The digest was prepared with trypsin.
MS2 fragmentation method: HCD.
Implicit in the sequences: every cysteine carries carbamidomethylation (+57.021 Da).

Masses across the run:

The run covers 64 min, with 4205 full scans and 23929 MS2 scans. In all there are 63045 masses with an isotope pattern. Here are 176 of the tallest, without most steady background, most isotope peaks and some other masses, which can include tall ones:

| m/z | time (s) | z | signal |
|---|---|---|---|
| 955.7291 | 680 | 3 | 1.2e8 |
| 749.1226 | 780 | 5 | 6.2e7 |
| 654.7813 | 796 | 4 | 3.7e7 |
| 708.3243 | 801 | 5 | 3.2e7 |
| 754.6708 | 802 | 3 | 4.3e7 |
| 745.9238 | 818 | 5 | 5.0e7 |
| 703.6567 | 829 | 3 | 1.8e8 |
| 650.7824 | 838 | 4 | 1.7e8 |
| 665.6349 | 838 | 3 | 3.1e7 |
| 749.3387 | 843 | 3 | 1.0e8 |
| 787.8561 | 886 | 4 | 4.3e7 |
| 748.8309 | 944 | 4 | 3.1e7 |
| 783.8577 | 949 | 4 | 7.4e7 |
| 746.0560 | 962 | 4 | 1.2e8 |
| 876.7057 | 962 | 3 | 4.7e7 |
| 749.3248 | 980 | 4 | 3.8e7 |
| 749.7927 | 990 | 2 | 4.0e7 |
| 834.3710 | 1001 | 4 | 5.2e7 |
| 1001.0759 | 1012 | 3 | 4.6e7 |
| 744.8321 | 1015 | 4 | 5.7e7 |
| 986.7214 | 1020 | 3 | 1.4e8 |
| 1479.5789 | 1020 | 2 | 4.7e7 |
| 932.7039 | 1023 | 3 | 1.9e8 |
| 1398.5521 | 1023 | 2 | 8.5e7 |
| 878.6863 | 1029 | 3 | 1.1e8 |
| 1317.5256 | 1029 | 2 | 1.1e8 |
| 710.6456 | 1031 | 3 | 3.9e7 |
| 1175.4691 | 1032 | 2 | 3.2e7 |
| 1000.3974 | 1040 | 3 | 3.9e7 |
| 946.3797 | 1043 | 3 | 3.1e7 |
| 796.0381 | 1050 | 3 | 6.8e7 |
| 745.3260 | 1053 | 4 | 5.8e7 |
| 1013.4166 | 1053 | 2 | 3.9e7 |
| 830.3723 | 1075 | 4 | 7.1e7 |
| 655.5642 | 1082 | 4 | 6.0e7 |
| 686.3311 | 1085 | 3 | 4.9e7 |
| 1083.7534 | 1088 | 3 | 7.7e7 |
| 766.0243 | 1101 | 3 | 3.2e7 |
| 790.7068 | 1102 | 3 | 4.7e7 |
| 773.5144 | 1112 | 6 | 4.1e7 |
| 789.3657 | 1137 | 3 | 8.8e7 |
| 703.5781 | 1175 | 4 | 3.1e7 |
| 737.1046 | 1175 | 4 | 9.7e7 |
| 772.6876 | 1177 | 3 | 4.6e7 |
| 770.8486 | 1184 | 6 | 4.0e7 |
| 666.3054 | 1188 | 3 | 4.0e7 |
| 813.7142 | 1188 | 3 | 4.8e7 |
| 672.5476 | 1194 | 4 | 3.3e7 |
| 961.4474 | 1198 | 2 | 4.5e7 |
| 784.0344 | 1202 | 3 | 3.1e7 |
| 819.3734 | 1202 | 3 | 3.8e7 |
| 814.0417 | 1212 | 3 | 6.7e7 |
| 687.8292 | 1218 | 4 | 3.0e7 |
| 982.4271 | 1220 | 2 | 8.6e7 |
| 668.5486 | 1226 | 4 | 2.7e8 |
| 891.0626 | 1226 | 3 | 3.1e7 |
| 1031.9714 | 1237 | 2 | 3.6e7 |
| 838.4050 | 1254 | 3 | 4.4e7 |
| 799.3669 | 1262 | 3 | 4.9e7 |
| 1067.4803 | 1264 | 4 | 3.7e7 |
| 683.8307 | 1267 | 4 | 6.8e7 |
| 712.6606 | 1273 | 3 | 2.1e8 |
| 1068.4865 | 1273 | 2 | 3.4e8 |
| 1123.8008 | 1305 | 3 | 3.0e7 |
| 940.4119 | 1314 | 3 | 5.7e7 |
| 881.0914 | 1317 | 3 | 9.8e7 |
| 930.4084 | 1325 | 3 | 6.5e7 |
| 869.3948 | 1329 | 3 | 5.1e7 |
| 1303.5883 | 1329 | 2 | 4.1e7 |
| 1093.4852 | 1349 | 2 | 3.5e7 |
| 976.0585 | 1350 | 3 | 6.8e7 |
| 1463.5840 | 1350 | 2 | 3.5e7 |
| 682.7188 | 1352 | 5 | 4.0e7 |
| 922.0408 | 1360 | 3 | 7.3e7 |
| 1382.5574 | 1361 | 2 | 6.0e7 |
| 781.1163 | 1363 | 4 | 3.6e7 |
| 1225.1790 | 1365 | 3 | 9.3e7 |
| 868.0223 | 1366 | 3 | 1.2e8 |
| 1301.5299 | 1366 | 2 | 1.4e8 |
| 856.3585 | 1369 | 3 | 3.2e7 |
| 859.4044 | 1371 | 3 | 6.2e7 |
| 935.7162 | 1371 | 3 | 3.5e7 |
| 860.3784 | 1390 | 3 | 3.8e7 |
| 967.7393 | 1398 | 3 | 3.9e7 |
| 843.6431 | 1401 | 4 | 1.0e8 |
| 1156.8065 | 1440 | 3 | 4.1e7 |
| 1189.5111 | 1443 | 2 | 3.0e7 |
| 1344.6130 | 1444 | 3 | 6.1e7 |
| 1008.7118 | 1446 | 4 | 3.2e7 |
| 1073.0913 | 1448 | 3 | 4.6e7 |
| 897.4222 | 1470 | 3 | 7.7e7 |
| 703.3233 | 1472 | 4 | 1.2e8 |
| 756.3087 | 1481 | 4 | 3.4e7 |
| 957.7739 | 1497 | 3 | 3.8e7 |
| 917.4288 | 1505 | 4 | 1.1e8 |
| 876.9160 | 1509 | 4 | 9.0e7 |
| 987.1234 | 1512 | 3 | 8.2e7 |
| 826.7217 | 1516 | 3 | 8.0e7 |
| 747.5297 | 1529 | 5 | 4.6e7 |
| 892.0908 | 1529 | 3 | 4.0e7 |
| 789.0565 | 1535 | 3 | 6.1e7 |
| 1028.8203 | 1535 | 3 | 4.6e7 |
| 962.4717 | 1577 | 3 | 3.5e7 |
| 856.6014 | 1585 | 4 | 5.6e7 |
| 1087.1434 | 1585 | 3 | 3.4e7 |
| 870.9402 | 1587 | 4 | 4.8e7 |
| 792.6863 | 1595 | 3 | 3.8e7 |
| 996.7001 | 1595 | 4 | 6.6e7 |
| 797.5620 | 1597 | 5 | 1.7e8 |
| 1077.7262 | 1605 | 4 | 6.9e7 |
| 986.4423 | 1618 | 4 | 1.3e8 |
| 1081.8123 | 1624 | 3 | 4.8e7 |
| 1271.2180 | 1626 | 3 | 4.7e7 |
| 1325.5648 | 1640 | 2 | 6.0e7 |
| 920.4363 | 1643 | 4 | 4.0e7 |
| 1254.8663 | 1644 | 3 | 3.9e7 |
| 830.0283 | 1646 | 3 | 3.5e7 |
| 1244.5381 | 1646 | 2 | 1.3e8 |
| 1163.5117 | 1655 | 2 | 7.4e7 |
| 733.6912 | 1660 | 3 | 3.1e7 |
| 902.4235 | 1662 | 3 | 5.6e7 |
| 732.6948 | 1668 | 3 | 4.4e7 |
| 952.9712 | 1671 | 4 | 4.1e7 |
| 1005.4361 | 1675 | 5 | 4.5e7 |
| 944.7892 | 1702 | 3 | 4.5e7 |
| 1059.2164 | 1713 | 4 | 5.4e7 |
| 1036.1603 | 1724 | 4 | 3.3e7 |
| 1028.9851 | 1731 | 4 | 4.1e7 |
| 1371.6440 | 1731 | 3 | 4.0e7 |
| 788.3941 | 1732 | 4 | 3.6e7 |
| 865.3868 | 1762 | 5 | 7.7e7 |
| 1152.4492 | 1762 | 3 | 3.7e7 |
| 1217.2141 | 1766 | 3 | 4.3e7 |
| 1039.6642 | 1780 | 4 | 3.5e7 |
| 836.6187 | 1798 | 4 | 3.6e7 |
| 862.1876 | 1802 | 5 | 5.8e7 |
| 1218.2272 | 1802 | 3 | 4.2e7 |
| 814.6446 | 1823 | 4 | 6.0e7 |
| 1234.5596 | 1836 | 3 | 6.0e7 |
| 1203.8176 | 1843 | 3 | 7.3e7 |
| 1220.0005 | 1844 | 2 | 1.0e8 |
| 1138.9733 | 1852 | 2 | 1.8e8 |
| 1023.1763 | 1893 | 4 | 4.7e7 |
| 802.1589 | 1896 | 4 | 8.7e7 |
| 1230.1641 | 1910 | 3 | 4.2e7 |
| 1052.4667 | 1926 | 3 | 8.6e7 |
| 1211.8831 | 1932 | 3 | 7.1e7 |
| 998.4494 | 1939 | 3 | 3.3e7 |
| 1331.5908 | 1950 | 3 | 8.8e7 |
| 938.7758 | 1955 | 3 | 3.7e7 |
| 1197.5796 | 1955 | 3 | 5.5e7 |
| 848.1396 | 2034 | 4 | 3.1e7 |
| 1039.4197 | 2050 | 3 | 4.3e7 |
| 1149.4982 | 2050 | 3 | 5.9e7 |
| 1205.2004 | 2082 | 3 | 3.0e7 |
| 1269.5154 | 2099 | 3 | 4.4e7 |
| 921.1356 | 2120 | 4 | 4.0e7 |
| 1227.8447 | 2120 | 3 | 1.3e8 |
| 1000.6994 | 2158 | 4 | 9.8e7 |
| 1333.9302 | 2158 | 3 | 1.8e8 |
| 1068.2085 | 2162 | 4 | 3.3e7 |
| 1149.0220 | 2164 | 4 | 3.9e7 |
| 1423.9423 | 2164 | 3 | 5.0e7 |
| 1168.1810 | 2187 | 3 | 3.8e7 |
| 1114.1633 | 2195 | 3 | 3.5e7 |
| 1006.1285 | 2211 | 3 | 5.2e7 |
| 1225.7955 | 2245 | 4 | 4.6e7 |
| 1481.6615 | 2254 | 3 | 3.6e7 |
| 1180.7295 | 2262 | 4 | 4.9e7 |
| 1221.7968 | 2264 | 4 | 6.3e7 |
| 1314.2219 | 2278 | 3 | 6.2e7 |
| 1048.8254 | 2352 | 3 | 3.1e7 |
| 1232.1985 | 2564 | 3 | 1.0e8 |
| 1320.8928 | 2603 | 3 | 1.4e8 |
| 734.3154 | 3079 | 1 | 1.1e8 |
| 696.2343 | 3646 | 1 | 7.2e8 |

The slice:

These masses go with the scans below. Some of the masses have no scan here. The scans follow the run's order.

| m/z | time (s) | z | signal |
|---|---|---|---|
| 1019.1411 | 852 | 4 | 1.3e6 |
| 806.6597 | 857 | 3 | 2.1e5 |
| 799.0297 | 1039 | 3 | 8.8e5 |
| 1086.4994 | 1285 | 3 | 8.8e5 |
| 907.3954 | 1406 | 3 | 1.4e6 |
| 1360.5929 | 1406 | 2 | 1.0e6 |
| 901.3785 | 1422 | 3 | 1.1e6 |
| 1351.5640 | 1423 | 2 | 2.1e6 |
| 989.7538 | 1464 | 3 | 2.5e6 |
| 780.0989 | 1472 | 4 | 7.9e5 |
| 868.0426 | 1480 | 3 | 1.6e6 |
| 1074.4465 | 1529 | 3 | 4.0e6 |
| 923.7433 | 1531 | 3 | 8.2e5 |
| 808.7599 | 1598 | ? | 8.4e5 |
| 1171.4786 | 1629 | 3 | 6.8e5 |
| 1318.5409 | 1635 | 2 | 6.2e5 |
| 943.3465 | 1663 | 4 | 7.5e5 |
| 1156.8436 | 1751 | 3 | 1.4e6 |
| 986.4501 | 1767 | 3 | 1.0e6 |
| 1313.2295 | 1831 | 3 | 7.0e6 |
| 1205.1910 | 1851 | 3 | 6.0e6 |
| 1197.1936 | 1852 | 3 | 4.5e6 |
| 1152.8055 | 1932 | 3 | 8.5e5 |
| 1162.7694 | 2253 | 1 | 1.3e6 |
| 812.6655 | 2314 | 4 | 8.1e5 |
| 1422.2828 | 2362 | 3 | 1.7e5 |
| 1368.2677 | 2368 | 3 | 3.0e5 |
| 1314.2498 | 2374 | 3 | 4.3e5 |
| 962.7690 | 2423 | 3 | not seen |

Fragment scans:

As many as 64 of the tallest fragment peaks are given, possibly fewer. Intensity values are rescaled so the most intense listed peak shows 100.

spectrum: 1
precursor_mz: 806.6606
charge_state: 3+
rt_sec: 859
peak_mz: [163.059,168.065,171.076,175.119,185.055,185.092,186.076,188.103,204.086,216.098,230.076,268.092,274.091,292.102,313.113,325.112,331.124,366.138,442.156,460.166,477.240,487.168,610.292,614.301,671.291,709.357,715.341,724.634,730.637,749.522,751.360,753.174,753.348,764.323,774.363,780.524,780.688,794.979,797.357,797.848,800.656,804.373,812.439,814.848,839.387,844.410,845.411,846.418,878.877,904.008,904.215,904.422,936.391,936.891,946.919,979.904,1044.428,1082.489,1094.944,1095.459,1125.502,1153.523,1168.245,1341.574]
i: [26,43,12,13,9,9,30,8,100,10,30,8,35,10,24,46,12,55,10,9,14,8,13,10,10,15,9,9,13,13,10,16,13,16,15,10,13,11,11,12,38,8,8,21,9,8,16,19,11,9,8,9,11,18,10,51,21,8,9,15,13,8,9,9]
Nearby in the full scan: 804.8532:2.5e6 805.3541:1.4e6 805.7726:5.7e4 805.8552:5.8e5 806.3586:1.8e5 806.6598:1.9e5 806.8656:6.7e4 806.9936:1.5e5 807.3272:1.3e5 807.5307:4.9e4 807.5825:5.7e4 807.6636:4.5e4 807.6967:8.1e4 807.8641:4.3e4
Assignment: DNTESDQTADTDASESHHSTNR
Certainty: 99%
Explained peaks: y1 at 175.12, b2 at 230.08, b3-H2O at 313.11, b3 at 331.12, b4-H2O at 442.16, b4 at 460.17, y4 at 477.24, y5 at 614.30, y12++ at 671.29, y6 at 751.36, y14++ at 764.32, precursor-H2O+++ at 800.66, y15++ at 814.85, y16++ at 878.88, y17++ at 936.39, y17++ 13C at 936.89, y18++ at 979.90, y19++ at 1044.43, y20++ at 1094.94, y10 at 1125.50, y12 at 1341.57

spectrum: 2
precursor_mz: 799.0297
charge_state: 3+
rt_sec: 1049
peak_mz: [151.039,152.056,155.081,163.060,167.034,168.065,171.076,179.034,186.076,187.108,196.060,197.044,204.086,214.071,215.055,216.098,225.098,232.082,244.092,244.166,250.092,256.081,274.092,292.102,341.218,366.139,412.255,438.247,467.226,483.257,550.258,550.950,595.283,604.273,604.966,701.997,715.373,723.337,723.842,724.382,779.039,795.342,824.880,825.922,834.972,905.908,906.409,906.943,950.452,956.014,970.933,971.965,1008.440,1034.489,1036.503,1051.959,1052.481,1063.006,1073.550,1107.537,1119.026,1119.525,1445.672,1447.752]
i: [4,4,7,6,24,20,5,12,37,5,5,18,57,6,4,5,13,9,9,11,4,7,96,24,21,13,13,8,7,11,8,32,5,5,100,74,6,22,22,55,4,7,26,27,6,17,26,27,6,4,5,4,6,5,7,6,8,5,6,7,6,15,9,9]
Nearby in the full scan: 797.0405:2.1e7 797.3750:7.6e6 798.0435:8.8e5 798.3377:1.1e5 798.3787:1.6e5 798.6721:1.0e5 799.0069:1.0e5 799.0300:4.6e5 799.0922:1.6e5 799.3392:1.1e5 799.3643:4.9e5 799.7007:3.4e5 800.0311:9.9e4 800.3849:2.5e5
Assignment: HSLEQKPTDAPPK, carrying O-linked sugar of composition HexNAc1Hex1NeuAc2 (+947.323 Da) at an undetermined site
Certainty: 90%
Explained peaks: HexNAc-2H2O at 168.07, HexNAc-H2O at 186.08, HexNAc at 204.09, b2 at 225.10, y2 at 244.17, NeuAc-H2O at 274.09, NeuAc at 292.10, y3 at 341.22, HexHexNAc at 366.14, y4 at 412.26, b4 at 467.23, Y0+++ at 483.26, Y1+++ at 550.95, b5 at 595.28, Y0++ at 724.38, Y1++ at 825.92, b9 at 1036.50, b10 at 1107.54, Y0 at 1447.75

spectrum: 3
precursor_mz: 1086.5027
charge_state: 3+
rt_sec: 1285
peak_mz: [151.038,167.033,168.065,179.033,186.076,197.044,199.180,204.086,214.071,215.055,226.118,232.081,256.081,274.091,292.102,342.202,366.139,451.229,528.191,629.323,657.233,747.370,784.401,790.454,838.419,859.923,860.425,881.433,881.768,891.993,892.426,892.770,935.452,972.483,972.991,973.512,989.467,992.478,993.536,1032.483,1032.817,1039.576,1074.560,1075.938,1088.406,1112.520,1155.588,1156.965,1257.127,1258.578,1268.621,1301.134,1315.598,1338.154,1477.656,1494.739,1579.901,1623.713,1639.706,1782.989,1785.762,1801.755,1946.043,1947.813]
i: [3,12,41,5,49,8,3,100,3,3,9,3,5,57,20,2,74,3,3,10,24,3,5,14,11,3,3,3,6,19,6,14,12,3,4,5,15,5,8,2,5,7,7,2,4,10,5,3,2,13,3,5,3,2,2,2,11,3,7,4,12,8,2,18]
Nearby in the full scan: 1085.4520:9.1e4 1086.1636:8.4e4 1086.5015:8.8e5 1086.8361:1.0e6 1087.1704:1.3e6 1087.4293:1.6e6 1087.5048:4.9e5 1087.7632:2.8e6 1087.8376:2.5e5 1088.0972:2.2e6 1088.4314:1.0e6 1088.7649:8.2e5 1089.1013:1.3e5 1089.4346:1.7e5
Assignment: unassigned

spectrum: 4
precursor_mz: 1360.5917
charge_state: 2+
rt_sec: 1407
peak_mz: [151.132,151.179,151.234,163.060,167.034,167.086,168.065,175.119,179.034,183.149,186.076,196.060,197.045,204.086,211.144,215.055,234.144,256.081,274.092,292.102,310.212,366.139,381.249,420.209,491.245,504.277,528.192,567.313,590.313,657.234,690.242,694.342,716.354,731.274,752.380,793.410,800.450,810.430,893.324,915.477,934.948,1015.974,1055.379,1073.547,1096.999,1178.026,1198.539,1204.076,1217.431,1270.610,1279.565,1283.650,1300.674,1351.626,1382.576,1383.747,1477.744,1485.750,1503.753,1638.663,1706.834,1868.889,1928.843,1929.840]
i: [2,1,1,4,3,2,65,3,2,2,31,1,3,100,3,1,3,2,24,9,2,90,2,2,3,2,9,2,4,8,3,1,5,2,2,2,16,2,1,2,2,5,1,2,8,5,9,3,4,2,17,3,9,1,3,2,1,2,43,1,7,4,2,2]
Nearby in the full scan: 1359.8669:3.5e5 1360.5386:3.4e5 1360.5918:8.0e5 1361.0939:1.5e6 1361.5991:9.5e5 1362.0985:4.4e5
Assignment: LNGTDPIVAADSK carrying about 1420 Da of N-glycan of unsettled composition
Certainty: 90%
Explained peaks: HexNAc-2H2O at 168.07, int PI-CO at 183.15, HexNAc-H2O at 186.08, HexNAc at 204.09, int PI at 211.14, y2 at 234.14, int PIV at 310.21, HexHexNAc at 366.14, int PIVA at 381.25, y4 at 420.21, y5 at 491.25, Hex2HexNAc at 528.19, int PIVAAD at 567.31, y6 at 590.31, b7-NH3 at 694.34, Y1++ at 752.38, b8-NH3 at 793.41, y8 at 800.45, b8 at 810.43, y9 at 915.48, Y3++ at 934.95, Y4++ at 1015.97, y11 at 1073.55, Y5++ at 1097.00, Y0 at 1300.67, Y1 at 1503.75, Y2 at 1706.83, Y3 at 1868.89

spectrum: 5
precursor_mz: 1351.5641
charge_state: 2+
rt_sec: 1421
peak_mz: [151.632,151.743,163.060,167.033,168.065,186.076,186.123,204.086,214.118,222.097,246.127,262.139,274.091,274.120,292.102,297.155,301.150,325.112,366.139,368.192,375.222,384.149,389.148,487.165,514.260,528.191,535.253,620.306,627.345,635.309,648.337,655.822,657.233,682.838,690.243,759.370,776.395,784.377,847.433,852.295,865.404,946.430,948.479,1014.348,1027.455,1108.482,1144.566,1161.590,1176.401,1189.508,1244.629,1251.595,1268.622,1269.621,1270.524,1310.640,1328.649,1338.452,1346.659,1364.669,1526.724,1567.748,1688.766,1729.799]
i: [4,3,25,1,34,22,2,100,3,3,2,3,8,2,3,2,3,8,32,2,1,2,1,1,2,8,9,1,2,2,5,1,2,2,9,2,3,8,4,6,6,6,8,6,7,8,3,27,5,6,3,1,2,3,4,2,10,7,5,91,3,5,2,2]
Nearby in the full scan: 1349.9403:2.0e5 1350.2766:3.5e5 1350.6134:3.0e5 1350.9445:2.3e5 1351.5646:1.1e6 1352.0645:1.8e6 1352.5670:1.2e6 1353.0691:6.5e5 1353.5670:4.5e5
Assignment: NVTAQICIDK, glycosylated (about 1541 Da of glycan, composition uncertain)
Certainty: 90%
Explained peaks: HexNAc-2H2O at 168.07, HexNAc-H2O at 186.08, a2 at 186.12, HexNAc at 204.09, b2 at 214.12, int IC-CO at 246.13, y2 at 262.14, int IC at 274.12, b3-H2O at 297.16, int TAQ at 301.15, HexHexNAc at 366.14, b4-H2O at 368.19, y3 at 375.22, int CID at 389.15, b5 at 514.26, Hex2HexNAc at 528.19, y4 at 535.25, b6 at 627.35, y5 at 648.34, Y1++ at 682.84, y6-NH3 at 759.37, y6 at 776.40, Y2++ at 784.38, y7 at 847.43, Y3++ at 865.40, Y4++ at 946.43, y8 at 948.48, Y5++ at 1027.46, Y0 at 1161.59, Y1 at 1364.67, Y2 at 1567.75, Y3 at 1729.80

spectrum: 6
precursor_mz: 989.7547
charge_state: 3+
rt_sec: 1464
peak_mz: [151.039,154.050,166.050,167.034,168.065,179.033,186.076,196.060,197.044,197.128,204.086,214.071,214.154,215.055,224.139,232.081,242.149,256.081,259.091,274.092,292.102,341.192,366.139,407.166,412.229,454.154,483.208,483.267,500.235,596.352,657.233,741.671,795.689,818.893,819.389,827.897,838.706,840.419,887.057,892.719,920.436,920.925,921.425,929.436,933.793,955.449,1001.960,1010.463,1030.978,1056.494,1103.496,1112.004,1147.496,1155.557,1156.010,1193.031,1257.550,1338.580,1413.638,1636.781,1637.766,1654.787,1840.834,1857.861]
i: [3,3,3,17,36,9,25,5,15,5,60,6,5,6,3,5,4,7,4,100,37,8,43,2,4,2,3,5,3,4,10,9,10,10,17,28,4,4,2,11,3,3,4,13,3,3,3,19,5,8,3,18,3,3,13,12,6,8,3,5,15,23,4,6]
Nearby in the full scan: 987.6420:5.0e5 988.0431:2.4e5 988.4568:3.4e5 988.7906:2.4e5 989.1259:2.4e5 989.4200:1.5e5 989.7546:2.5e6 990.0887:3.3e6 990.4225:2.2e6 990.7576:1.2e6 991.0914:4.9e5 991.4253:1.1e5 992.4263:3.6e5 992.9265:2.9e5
Assignment: QLEEVT[+1312.4552]DEDIAAHGK
Certainty: 90%
Explained peaks: HexNAc-2H2O at 168.07, HexNAc-H2O at 186.08, HexNAc at 204.09, a2 at 214.15, b2-H2O at 224.14, b2 at 242.15, int EE at 259.09, NeuAc-H2O at 274.09, NeuAc at 292.10, y3 at 341.19, HexHexNAc at 366.14, y4 at 412.23, b4-NH3 at 483.21, y5 at 483.27, b4 at 500.24, y6 at 596.35, HexHexNAcNeuAc at 657.23, Y0++ at 827.90, y8 at 840.42, Y1++ at 929.44, y9 at 955.45, y10 at 1056.49, y11 at 1155.56, y13 at 1413.64, Y0 at 1654.79, Y1 at 1857.86

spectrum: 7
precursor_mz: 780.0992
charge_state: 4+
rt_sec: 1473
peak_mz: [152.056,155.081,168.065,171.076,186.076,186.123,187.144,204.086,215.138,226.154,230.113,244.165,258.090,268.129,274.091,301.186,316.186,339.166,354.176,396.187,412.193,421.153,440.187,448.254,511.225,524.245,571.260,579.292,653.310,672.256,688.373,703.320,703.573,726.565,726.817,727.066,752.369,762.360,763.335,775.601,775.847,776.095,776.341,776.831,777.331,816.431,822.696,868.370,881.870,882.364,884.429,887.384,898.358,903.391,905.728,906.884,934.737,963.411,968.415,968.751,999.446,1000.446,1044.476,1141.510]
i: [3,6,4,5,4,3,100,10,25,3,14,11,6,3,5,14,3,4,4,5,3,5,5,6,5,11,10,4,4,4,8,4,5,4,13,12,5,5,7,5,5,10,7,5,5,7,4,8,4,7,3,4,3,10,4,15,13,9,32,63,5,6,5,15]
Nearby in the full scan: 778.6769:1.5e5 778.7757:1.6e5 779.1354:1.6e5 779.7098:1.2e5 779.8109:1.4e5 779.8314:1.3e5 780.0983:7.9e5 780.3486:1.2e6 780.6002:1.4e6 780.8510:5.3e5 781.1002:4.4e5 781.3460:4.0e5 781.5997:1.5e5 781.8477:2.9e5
Assignment: TLTSGGHAEHEGKPYCNHPCYAAMFGPK
Certainty: 90%
Explained peaks: int GP at 155.08, int GK at 186.12, a2 at 187.14, b2 at 215.14, y2-H2O at 226.15, y2 at 244.17, int PC at 258.09, y3 at 301.19, b3 at 316.19, b8-H2O++ at 354.18, int PYC at 421.15, y4 at 448.25, y10++ at 571.26, y5 at 579.29, b13++ at 653.31, int PYCNH at 672.26, y26++++ at 726.57, y26++++ 13C at 726.82, y26++++ 13C2 at 727.07, precursor-H2O++++ at 775.60, precursor-NH3++++ at 775.85, precursor-NH3++++ 13C at 776.10, precursor-NH3++++ 13C2 at 776.34, y13++ at 776.83, y13++ 13C at 777.33, y8 at 884.43, y15-NH3++ at 898.36, y24+++ at 905.73, y15++ at 906.88, y25+++ at 934.74, y26+++ at 968.42, y26+++ 13C at 968.75, y17++ at 999.45, y9 at 1044.48, y10 at 1141.51

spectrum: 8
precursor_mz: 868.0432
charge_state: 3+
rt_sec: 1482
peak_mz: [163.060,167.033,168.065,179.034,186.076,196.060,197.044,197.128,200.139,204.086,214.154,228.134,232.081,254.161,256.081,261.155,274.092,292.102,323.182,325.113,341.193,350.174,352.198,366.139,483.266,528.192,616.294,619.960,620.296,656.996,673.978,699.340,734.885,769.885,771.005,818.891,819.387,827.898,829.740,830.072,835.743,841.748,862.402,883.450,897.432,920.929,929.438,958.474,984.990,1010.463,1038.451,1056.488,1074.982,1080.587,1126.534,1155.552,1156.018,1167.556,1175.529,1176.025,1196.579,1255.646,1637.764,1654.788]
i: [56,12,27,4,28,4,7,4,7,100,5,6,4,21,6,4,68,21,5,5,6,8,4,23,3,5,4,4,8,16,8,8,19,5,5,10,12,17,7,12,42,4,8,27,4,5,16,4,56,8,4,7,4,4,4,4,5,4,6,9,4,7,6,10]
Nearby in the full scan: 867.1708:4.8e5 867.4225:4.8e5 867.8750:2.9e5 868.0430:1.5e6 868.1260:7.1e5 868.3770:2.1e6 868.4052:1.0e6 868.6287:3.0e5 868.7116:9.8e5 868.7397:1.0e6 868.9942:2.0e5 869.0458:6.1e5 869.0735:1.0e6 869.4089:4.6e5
Assignment: unidentified

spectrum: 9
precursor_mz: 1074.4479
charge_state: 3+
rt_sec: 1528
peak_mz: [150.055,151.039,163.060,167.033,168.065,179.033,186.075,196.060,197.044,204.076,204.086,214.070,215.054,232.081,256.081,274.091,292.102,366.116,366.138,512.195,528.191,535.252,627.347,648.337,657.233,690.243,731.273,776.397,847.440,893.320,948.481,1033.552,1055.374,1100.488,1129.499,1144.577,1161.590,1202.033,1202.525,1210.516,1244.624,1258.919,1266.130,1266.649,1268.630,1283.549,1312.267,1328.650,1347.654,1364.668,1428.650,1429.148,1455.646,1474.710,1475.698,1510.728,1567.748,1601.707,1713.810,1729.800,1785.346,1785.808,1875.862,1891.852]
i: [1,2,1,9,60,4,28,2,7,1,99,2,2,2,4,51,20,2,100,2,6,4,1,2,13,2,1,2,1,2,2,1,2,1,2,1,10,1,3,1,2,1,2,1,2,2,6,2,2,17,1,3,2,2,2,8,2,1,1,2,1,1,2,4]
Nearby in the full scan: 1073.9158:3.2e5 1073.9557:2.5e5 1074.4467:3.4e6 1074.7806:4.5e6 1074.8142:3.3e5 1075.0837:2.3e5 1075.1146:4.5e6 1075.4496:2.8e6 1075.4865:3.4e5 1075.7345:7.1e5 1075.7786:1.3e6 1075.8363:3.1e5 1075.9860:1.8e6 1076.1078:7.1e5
Assignment: N[+2059.7349]VTAQICIDK
Certainty: 90%
Explained peaks: HexNAc-2H2O at 168.07, HexNAc-H2O at 186.08, HexNAc at 204.09, NeuAc-H2O at 274.09, NeuAc at 292.10, HexHexNAc at 366.14, HexHexNAcFuc at 512.20, Hex2HexNAc at 528.19, y4 at 535.25, b6 at 627.35, y5 at 648.34, HexHexNAcNeuAc at 657.23, y6 at 776.40, y7 at 847.44, y8 at 948.48, Y0 at 1161.59, Y1 at 1364.67, Y1+Fuc at 1510.73, Y2 at 1567.75, Y2+Fuc at 1713.81, Y3 at 1729.80, Y4 at 1891.85

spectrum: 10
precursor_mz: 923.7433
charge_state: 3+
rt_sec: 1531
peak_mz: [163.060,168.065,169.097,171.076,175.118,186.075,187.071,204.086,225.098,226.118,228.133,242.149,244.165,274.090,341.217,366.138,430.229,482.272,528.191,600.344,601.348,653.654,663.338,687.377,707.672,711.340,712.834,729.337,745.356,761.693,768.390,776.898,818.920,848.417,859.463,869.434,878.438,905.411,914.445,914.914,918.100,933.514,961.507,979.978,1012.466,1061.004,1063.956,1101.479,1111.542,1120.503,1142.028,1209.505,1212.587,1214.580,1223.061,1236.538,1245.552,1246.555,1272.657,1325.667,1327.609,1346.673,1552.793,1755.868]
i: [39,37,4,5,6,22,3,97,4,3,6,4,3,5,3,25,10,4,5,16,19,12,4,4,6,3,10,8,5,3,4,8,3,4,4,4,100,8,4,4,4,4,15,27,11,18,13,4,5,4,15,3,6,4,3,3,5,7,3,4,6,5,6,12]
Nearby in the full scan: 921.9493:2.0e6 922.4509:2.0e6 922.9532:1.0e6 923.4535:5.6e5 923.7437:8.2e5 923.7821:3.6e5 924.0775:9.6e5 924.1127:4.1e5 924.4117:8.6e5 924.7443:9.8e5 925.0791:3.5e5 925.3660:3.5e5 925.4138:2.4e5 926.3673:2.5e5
Assignment: INITVSDVNDHTPK plus an N-glycan near 1216 Da; its composition is open
Certainty: 90%
Explained peaks: HexNAc-2H2O at 168.07, HexNAc-H2O at 186.08, HexNAc at 204.09, b2 at 228.13, y2 at 244.17, b3 at 341.22, HexHexNAc at 366.14, y4 at 482.27, Hex2HexNAc at 528.19, Y2+++ at 653.65, y12++ at 663.34, Y3+++ at 707.67, y6 at 711.34, Y4+++ at 761.69, Y0++ at 776.90, Y1++ at 878.44, Y2++ at 979.98, y9 at 1012.47, Y3++ at 1061.00, y10 at 1111.54, Y4++ at 1142.03, y11 at 1212.59, Y5++ at 1223.06, y12 at 1325.67, Y0 at 1552.79, Y1 at 1755.87

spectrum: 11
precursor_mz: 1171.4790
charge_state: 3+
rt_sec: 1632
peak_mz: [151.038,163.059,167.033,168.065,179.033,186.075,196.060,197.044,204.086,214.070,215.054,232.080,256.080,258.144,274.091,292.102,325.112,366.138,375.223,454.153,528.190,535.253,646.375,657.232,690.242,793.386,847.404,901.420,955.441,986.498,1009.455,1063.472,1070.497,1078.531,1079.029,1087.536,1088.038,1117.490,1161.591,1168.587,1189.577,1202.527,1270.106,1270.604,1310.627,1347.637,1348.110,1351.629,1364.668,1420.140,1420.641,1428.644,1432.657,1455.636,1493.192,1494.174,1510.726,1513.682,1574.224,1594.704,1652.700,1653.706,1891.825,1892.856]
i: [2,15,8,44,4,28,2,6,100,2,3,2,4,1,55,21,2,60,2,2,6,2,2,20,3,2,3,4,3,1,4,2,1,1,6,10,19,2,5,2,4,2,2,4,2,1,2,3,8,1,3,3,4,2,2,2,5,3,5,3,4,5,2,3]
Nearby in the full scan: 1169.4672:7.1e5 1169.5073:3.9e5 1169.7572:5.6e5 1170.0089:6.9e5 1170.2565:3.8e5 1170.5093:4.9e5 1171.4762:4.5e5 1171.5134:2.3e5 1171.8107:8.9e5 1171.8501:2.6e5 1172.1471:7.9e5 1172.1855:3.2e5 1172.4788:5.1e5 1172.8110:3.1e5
Assignment: N[+2350.8304]VTAQICIDK
Certainty: 90%
Explained peaks: HexNAc-2H2O at 168.07, HexNAc-H2O at 186.08, HexNAc at 204.09, NeuAc-H2O at 274.09, NeuAc at 292.10, HexHexNAc at 366.14, y3 at 375.22, Hex2HexNAc at 528.19, y4 at 535.25, HexHexNAcNeuAc at 657.23, Y0 at 1161.59, Y1 at 1364.67, Y1+Fuc at 1510.73, Y4 at 1891.83

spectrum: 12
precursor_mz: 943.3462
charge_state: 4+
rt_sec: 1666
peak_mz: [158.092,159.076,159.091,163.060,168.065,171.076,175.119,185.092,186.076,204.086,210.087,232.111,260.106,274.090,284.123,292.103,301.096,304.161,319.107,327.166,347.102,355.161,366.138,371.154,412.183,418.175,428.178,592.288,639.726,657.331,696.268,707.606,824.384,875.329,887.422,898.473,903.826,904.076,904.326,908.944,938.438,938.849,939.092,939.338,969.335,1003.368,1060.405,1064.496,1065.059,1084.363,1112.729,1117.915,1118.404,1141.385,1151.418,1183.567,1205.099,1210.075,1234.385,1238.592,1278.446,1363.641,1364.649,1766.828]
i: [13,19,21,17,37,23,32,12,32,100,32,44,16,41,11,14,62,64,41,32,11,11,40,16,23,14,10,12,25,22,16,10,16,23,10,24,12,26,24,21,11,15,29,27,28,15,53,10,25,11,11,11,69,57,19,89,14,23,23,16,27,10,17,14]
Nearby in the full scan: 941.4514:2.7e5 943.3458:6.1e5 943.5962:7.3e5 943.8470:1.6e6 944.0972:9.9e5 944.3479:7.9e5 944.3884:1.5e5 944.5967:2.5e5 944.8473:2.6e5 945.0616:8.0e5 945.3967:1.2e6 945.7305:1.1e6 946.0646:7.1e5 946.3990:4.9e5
Assignment: GTCVCGECTCHDVDPTGDWGDIHGDTCECDER
Certainty: 90%
Explained peaks: y1-NH3 at 158.09, b2 at 159.08, immonium W at 159.09, y1 at 175.12, int CV-CO at 232.11, int CV at 260.11, b3-H2O at 301.10, y2 at 304.16, b3 at 319.11, int CGE at 347.10, int DPTG at 371.15, b4 at 418.18, y10++ at 639.73, y11++ at 696.27, y14++ at 875.33, y30++++ at 903.83, y30++++ 13C at 904.08, y30++++ 13C2 at 904.33, precursor-H2O++++ at 938.85, precursor-NH3++++ at 939.09, precursor-NH3++++ 13C at 939.34, y7 at 969.34, y17-NH3++ at 1003.37, y18++ at 1060.41, y27+++ at 1065.06, y8 at 1084.36, y19++ at 1117.92, y28+++ at 1118.40, y9 at 1141.39, y29+++ at 1151.42, y10 at 1278.45

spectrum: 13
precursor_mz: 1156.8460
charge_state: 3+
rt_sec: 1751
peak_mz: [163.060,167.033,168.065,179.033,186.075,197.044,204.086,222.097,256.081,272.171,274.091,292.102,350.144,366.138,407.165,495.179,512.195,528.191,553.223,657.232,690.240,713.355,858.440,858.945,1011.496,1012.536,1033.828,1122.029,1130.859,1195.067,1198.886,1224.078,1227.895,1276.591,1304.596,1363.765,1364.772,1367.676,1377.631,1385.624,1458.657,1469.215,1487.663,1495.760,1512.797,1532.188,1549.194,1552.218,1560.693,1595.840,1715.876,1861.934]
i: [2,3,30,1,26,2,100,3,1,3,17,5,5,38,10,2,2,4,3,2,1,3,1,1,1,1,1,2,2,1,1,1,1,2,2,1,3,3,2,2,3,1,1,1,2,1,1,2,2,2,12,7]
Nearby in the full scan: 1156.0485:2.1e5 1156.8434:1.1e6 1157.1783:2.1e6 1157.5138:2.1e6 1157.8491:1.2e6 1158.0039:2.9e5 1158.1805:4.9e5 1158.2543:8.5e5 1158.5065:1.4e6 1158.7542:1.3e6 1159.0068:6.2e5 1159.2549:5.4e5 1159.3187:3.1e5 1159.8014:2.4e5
Assignment: no reliable match

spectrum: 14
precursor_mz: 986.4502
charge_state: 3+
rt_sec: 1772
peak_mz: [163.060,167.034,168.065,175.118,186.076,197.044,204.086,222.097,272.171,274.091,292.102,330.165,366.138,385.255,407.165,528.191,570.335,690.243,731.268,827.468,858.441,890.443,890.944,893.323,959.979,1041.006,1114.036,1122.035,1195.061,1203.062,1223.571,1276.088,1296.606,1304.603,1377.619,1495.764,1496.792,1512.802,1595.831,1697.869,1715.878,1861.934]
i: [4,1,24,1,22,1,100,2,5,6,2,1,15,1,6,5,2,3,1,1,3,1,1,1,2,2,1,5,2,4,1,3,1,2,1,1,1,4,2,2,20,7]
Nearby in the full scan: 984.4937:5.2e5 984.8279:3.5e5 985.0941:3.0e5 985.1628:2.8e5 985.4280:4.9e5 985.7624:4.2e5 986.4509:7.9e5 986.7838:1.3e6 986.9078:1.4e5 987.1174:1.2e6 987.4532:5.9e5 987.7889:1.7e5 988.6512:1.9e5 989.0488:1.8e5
Assignment: ITDIENGSLANIPR plus an N-glycan near 1445 Da; its composition is open
Certainty: 90%
Explained peaks: HexNAc-2H2O at 168.07, y1 at 175.12, HexNAc-H2O at 186.08, HexNAc at 204.09, y2 at 272.17, b3 at 330.17, HexHexNAc at 366.14, y3 at 385.26, Hex2HexNAc at 528.19, y5 at 570.34, y8 at 827.47, Y1++ at 858.44, Y2++ at 959.98, Y3++ at 1041.01, Y4++ at 1122.04, Y5++ at 1203.06, Y0 at 1512.80, Y1 at 1715.88, Y1+Fuc at 1861.93

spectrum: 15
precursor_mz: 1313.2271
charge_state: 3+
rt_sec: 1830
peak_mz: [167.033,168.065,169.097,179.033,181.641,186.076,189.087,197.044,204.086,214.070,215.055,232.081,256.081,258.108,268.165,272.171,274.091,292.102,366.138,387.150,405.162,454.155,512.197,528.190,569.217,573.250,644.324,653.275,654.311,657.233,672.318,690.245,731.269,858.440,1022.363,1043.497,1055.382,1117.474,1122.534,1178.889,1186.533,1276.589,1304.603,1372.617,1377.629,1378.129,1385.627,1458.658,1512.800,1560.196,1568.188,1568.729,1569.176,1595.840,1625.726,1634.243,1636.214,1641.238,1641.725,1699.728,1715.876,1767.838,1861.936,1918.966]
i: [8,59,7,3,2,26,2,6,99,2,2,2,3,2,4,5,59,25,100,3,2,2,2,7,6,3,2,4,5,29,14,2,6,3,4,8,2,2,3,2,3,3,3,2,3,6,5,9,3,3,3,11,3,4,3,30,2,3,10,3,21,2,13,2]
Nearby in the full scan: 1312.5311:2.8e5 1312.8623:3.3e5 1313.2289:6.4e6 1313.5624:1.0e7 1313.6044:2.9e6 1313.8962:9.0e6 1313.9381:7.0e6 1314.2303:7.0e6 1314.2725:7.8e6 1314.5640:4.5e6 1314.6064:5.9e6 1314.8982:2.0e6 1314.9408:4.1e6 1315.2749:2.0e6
Assignment: no reliable match

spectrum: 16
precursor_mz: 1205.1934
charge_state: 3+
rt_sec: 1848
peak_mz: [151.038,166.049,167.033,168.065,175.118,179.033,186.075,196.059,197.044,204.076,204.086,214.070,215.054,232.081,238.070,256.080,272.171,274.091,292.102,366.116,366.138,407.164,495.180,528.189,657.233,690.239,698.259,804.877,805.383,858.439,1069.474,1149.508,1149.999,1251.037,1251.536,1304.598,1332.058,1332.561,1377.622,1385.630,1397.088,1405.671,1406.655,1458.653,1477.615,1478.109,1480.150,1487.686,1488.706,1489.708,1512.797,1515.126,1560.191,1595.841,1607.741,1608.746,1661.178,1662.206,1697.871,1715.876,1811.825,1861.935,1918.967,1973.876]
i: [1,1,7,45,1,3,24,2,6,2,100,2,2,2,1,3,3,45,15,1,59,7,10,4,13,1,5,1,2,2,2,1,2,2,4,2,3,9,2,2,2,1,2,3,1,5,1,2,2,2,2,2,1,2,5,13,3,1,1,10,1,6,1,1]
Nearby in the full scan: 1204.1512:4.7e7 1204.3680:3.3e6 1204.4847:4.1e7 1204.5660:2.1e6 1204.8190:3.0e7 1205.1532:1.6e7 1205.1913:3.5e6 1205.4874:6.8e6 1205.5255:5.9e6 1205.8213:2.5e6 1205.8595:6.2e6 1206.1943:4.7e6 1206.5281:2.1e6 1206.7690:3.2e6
Assignment: unknown

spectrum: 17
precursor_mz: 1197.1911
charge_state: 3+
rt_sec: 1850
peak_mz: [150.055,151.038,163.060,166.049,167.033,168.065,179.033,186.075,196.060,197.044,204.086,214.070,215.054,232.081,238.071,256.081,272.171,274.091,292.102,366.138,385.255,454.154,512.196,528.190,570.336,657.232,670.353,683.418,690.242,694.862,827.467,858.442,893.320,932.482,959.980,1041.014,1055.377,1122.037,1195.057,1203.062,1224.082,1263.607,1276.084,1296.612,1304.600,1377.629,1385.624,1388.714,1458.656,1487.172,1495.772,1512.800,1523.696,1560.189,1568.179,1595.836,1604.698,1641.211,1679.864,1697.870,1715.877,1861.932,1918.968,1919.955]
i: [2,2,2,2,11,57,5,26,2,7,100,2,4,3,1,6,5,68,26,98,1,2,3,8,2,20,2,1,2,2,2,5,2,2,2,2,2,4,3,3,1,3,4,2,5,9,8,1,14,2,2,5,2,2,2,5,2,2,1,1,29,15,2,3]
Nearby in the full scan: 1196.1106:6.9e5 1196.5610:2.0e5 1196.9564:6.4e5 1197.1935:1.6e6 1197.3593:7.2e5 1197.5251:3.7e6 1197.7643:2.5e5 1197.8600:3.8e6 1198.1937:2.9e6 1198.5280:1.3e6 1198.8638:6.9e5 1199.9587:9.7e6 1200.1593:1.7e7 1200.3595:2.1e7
Assignment: ITDIENGSLANIPR plus an N-glycan near 2077 Da; its composition is open
Certainty: 90%
Explained peaks: HexNAc-2H2O at 168.07, HexNAc-H2O at 186.08, HexNAc at 204.09, y2 at 272.17, HexHexNAc at 366.14, y3 at 385.26, HexHexNAcFuc at 512.20, Hex2HexNAc at 528.19, y5 at 570.34, y6 at 683.42, y8 at 827.47, Y1++ at 858.44, Y2++ at 959.98, Y3++ at 1041.01, Y4++ at 1122.04, Y5++ at 1203.06, Y0 at 1512.80, Y1 at 1715.88, Y1+Fuc at 1861.93, Y2 at 1918.97, Y2 13C at 1919.96

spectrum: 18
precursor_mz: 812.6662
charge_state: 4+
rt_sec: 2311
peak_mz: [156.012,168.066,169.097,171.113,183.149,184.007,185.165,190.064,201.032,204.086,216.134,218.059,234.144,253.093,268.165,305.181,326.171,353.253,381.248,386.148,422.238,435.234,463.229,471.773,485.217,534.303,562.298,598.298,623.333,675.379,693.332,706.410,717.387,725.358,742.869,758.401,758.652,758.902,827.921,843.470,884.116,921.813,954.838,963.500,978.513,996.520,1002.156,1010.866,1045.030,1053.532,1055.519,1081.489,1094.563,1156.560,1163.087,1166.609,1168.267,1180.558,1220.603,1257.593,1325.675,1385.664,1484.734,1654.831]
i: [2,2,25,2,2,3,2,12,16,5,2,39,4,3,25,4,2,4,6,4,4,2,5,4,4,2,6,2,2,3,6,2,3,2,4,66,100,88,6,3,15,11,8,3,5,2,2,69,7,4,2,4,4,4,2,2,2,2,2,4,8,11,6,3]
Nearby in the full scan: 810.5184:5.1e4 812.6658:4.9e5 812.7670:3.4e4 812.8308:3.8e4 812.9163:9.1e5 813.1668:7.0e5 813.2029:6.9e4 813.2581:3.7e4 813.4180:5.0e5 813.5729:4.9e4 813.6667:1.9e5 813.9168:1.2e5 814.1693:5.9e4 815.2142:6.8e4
Assignment: GCPAVLPIDHVYGTLGIVGATTTQRYSDASK
Certainty: 99%
Explained peaks: a2 at 190.06, y2-H2O at 216.13, b2 at 218.06, y2 at 234.14, int PAV at 268.17, y3 at 305.18, int PID at 326.17, int PAVL at 381.25, b4 at 386.15, int PIDH at 463.23, b5 at 485.22, int PIDHV at 562.30, b6 at 598.30, y13++ at 693.33, int PIDHVY at 725.36, y14++ at 742.87, y29++++ at 758.40, y29++++ 13C at 758.65, y29++++ 13C2 at 758.90, y16++ at 827.92, y25+++ at 884.12, y26+++ at 921.81, y27+++ at 954.84, y19++ at 963.50, y28+++ at 978.51, y29+++ at 1010.87, y20++ at 1045.03, y9 at 1055.52, y21++ at 1094.56, y10 at 1156.56, y22++ at 1163.09, y23++ at 1220.60, y11 at 1257.59, y25++ at 1325.68, y13 at 1385.66, y14 at 1484.73, y16 at 1654.83

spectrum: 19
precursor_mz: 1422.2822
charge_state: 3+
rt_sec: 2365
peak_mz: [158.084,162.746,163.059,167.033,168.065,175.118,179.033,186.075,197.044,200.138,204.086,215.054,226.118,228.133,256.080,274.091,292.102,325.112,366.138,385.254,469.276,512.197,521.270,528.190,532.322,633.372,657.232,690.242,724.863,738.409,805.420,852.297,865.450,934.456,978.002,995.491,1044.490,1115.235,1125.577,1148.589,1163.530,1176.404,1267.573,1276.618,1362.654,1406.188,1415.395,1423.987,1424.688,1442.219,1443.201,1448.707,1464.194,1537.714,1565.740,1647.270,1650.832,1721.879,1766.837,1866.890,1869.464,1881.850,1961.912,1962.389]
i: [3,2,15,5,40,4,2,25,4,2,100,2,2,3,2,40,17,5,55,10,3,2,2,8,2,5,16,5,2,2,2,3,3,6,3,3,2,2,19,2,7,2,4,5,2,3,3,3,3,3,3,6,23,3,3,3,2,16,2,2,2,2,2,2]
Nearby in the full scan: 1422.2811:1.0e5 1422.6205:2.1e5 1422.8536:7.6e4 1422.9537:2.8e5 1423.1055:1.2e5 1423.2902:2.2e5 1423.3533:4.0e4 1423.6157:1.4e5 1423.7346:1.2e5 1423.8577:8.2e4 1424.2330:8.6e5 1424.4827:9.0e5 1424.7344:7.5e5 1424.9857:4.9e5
Assignment: NISTATAAQTDLNFINDEGDTFPLR, glycosylated (about 1541 Da of glycan, composition uncertain)
Certainty: 90%
Explained peaks: HexNAc-2H2O at 168.07, y1 at 175.12, HexNAc-H2O at 186.08, a2 at 200.14, HexNAc at 204.09, b2 at 228.13, HexHexNAc at 366.14, y3 at 385.25, Hex2HexNAc at 528.19, y4 at 532.32, y5 at 633.37, y7 at 805.42, y8 at 934.46, y10 at 1163.53, y11 at 1276.62, Y0++ at 1362.65, b14 at 1448.71, Y1++ at 1464.19, y13 at 1537.71, Y2++ at 1565.74, y14 at 1650.83, y16 at 1866.89

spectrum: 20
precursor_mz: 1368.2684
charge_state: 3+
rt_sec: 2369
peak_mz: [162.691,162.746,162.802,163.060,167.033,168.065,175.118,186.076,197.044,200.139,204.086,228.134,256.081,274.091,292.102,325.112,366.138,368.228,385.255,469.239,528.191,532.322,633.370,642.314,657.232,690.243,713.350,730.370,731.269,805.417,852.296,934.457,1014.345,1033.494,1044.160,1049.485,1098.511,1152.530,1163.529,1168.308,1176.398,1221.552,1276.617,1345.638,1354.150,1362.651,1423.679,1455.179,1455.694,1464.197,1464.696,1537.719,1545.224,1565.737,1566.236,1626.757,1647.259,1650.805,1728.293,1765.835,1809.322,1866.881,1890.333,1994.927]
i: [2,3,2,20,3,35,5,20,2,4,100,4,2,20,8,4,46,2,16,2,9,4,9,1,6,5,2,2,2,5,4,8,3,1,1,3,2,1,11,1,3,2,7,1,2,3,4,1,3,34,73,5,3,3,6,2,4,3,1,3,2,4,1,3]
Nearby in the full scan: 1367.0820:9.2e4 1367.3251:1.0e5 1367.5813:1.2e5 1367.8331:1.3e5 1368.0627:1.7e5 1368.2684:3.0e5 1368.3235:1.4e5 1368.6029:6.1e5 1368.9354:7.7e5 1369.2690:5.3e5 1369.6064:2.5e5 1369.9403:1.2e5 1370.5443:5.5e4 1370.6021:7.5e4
Assignment: NISTATAAQTDLNFINDEGDTFPLR with an N-glycan of about 1378 Da, composition not settled
Certainty: 90%
Explained peaks: HexNAc-2H2O at 168.07, y1 at 175.12, HexNAc-H2O at 186.08, a2 at 200.14, HexNAc at 204.09, b2 at 228.13, HexHexNAc at 366.14, y3-NH3 at 368.23, y3 at 385.26, b5-H2O at 469.24, Hex2HexNAc at 528.19, y4 at 532.32, y5 at 633.37, b8-NH3 at 713.35, b8 at 730.37, y7 at 805.42, y8 at 934.46, y18++ at 1033.49, Y2+++ at 1044.16, y9 at 1049.49, y10 at 1163.53, y11 at 1276.62, Y0++ at 1362.65, y12 at 1423.68, Y1++ at 1464.20, Y1++ 13C at 1464.70, y13 at 1537.72, Y2++ at 1565.74, Y2++ 13C at 1566.24, y14 at 1650.81, y15 at 1765.84, y16 at 1866.88, y17 at 1994.93

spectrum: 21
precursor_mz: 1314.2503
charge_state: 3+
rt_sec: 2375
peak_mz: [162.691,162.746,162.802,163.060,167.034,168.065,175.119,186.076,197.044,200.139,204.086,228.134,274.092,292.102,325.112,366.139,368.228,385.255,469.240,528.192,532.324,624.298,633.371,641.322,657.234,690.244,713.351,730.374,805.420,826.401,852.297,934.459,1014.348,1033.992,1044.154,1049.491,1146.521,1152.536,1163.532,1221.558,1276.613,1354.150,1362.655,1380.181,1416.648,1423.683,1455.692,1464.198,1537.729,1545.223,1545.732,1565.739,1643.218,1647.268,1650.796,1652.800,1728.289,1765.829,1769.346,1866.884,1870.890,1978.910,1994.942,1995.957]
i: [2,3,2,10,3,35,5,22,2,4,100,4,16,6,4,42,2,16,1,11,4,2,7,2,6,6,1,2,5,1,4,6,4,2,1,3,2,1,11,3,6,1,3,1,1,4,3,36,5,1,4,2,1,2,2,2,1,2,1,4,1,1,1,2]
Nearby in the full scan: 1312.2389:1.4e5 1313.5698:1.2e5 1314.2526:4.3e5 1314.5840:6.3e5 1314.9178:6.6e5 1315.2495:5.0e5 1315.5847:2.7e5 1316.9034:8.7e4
Assignment: NISTATAAQTDLNFINDEGDTFPLR with an N-glycan of about 1216 Da, composition not settled
Certainty: 90%
Explained peaks: HexNAc-2H2O at 168.07, y1 at 175.12, HexNAc-H2O at 186.08, a2 at 200.14, HexNAc at 204.09, b2 at 228.13, HexHexNAc at 366.14, y3-NH3 at 368.23, y3 at 385.26, b5-H2O at 469.24, Hex2HexNAc at 528.19, y4 at 532.32, y5 at 633.37, b7-H2O at 641.32, b8-NH3 at 713.35, b8 at 730.37, y7 at 805.42, y8 at 934.46, Y2+++ at 1044.15, y9 at 1049.49, y10 at 1163.53, y11 at 1276.61, Y0++ at 1362.66, y12 at 1423.68, Y1++ at 1464.20, y13 at 1537.73, Y2++ at 1565.74, y14 at 1650.80, y15 at 1765.83, y16 at 1866.88, y17 at 1994.94, y17 13C at 1995.96

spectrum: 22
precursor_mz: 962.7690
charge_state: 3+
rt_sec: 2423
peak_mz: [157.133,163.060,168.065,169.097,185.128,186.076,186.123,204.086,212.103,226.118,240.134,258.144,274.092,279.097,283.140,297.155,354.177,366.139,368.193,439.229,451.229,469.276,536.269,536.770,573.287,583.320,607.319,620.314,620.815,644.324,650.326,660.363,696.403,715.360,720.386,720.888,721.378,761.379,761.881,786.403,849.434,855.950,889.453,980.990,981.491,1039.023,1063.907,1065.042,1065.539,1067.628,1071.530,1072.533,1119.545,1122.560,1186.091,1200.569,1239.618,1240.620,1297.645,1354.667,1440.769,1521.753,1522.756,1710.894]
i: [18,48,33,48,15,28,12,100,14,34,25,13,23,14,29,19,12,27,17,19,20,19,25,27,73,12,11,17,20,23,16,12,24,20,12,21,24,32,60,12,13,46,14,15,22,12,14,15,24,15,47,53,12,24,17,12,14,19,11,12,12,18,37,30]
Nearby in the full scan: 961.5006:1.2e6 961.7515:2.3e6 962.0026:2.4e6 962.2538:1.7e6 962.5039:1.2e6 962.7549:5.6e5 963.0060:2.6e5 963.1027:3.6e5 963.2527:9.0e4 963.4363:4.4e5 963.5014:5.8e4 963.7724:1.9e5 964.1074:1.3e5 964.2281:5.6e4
Assignment: not identified

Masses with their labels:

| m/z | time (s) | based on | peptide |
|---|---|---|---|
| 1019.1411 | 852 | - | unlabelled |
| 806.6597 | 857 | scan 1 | DNTESDQTADTDASESHHSTNR |
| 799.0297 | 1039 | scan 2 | HSLEQKPTDAPPK and O-linked sugar of composition HexNAc1Hex1NeuAc2 (+947.323 Da), position not fixed by the fragments |
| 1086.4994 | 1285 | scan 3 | unlabelled |
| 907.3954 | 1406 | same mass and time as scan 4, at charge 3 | LNGTDPIVAADSK carrying about 1420 Da of N-glycan of unsettled composition |
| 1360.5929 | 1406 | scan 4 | LNGTDPIVAADSK plus an N-glycan near 1420 Da; its composition is open |
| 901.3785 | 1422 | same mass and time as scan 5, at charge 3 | NVTAQICIDK with an N-glycan of about 1541 Da, composition not settled |
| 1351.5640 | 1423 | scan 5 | NVTAQICIDK with an N-glycan of about 1541 Da, composition not settled |
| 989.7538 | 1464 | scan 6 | QLEEVT[+1312.4552]DEDIAAHGK |
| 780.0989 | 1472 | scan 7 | TLTSGGHAEHEGKPYCNHPCYAAMFGPK |
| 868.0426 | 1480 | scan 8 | unlabelled |
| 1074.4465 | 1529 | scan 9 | N[+2059.7349]VTAQICIDK |
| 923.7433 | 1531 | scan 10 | INITVSDVNDHTPK with an N-glycan of about 1216 Da, composition not settled |
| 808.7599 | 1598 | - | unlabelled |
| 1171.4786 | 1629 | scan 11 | N[+2350.8304]VTAQICIDK |
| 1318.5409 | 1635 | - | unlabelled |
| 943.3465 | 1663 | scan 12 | GTCVCGECTCHDVDPTGDWGDIHGDTCECDER |
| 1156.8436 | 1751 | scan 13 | unlabelled |
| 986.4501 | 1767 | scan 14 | ITDIENGSLANIPR, glycosylated (about 1445 Da of glycan, composition uncertain) |
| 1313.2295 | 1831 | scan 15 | unlabelled |
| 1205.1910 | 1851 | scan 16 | unlabelled |
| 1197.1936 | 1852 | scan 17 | ITDIENGSLANIPR with an N-glycan of about 2077 Da, composition not settled |
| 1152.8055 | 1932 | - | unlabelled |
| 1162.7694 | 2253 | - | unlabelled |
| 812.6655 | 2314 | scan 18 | GCPAVLPIDHVYGTLGIVGATTTQRYSDASK |
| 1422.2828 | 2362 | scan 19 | NISTATAAQTDLNFINDEGDTFPLR plus an N-glycan near 1541 Da; its composition is open |
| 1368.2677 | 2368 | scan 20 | NISTATAAQTDLNFINDEGDTFPLR, glycosylated (about 1378 Da of glycan, composition uncertain) |
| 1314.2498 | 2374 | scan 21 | NISTATAAQTDLNFINDEGDTFPLR carrying about 1216 Da of N-glycan of unsettled composition |
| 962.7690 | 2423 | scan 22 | unlabelled |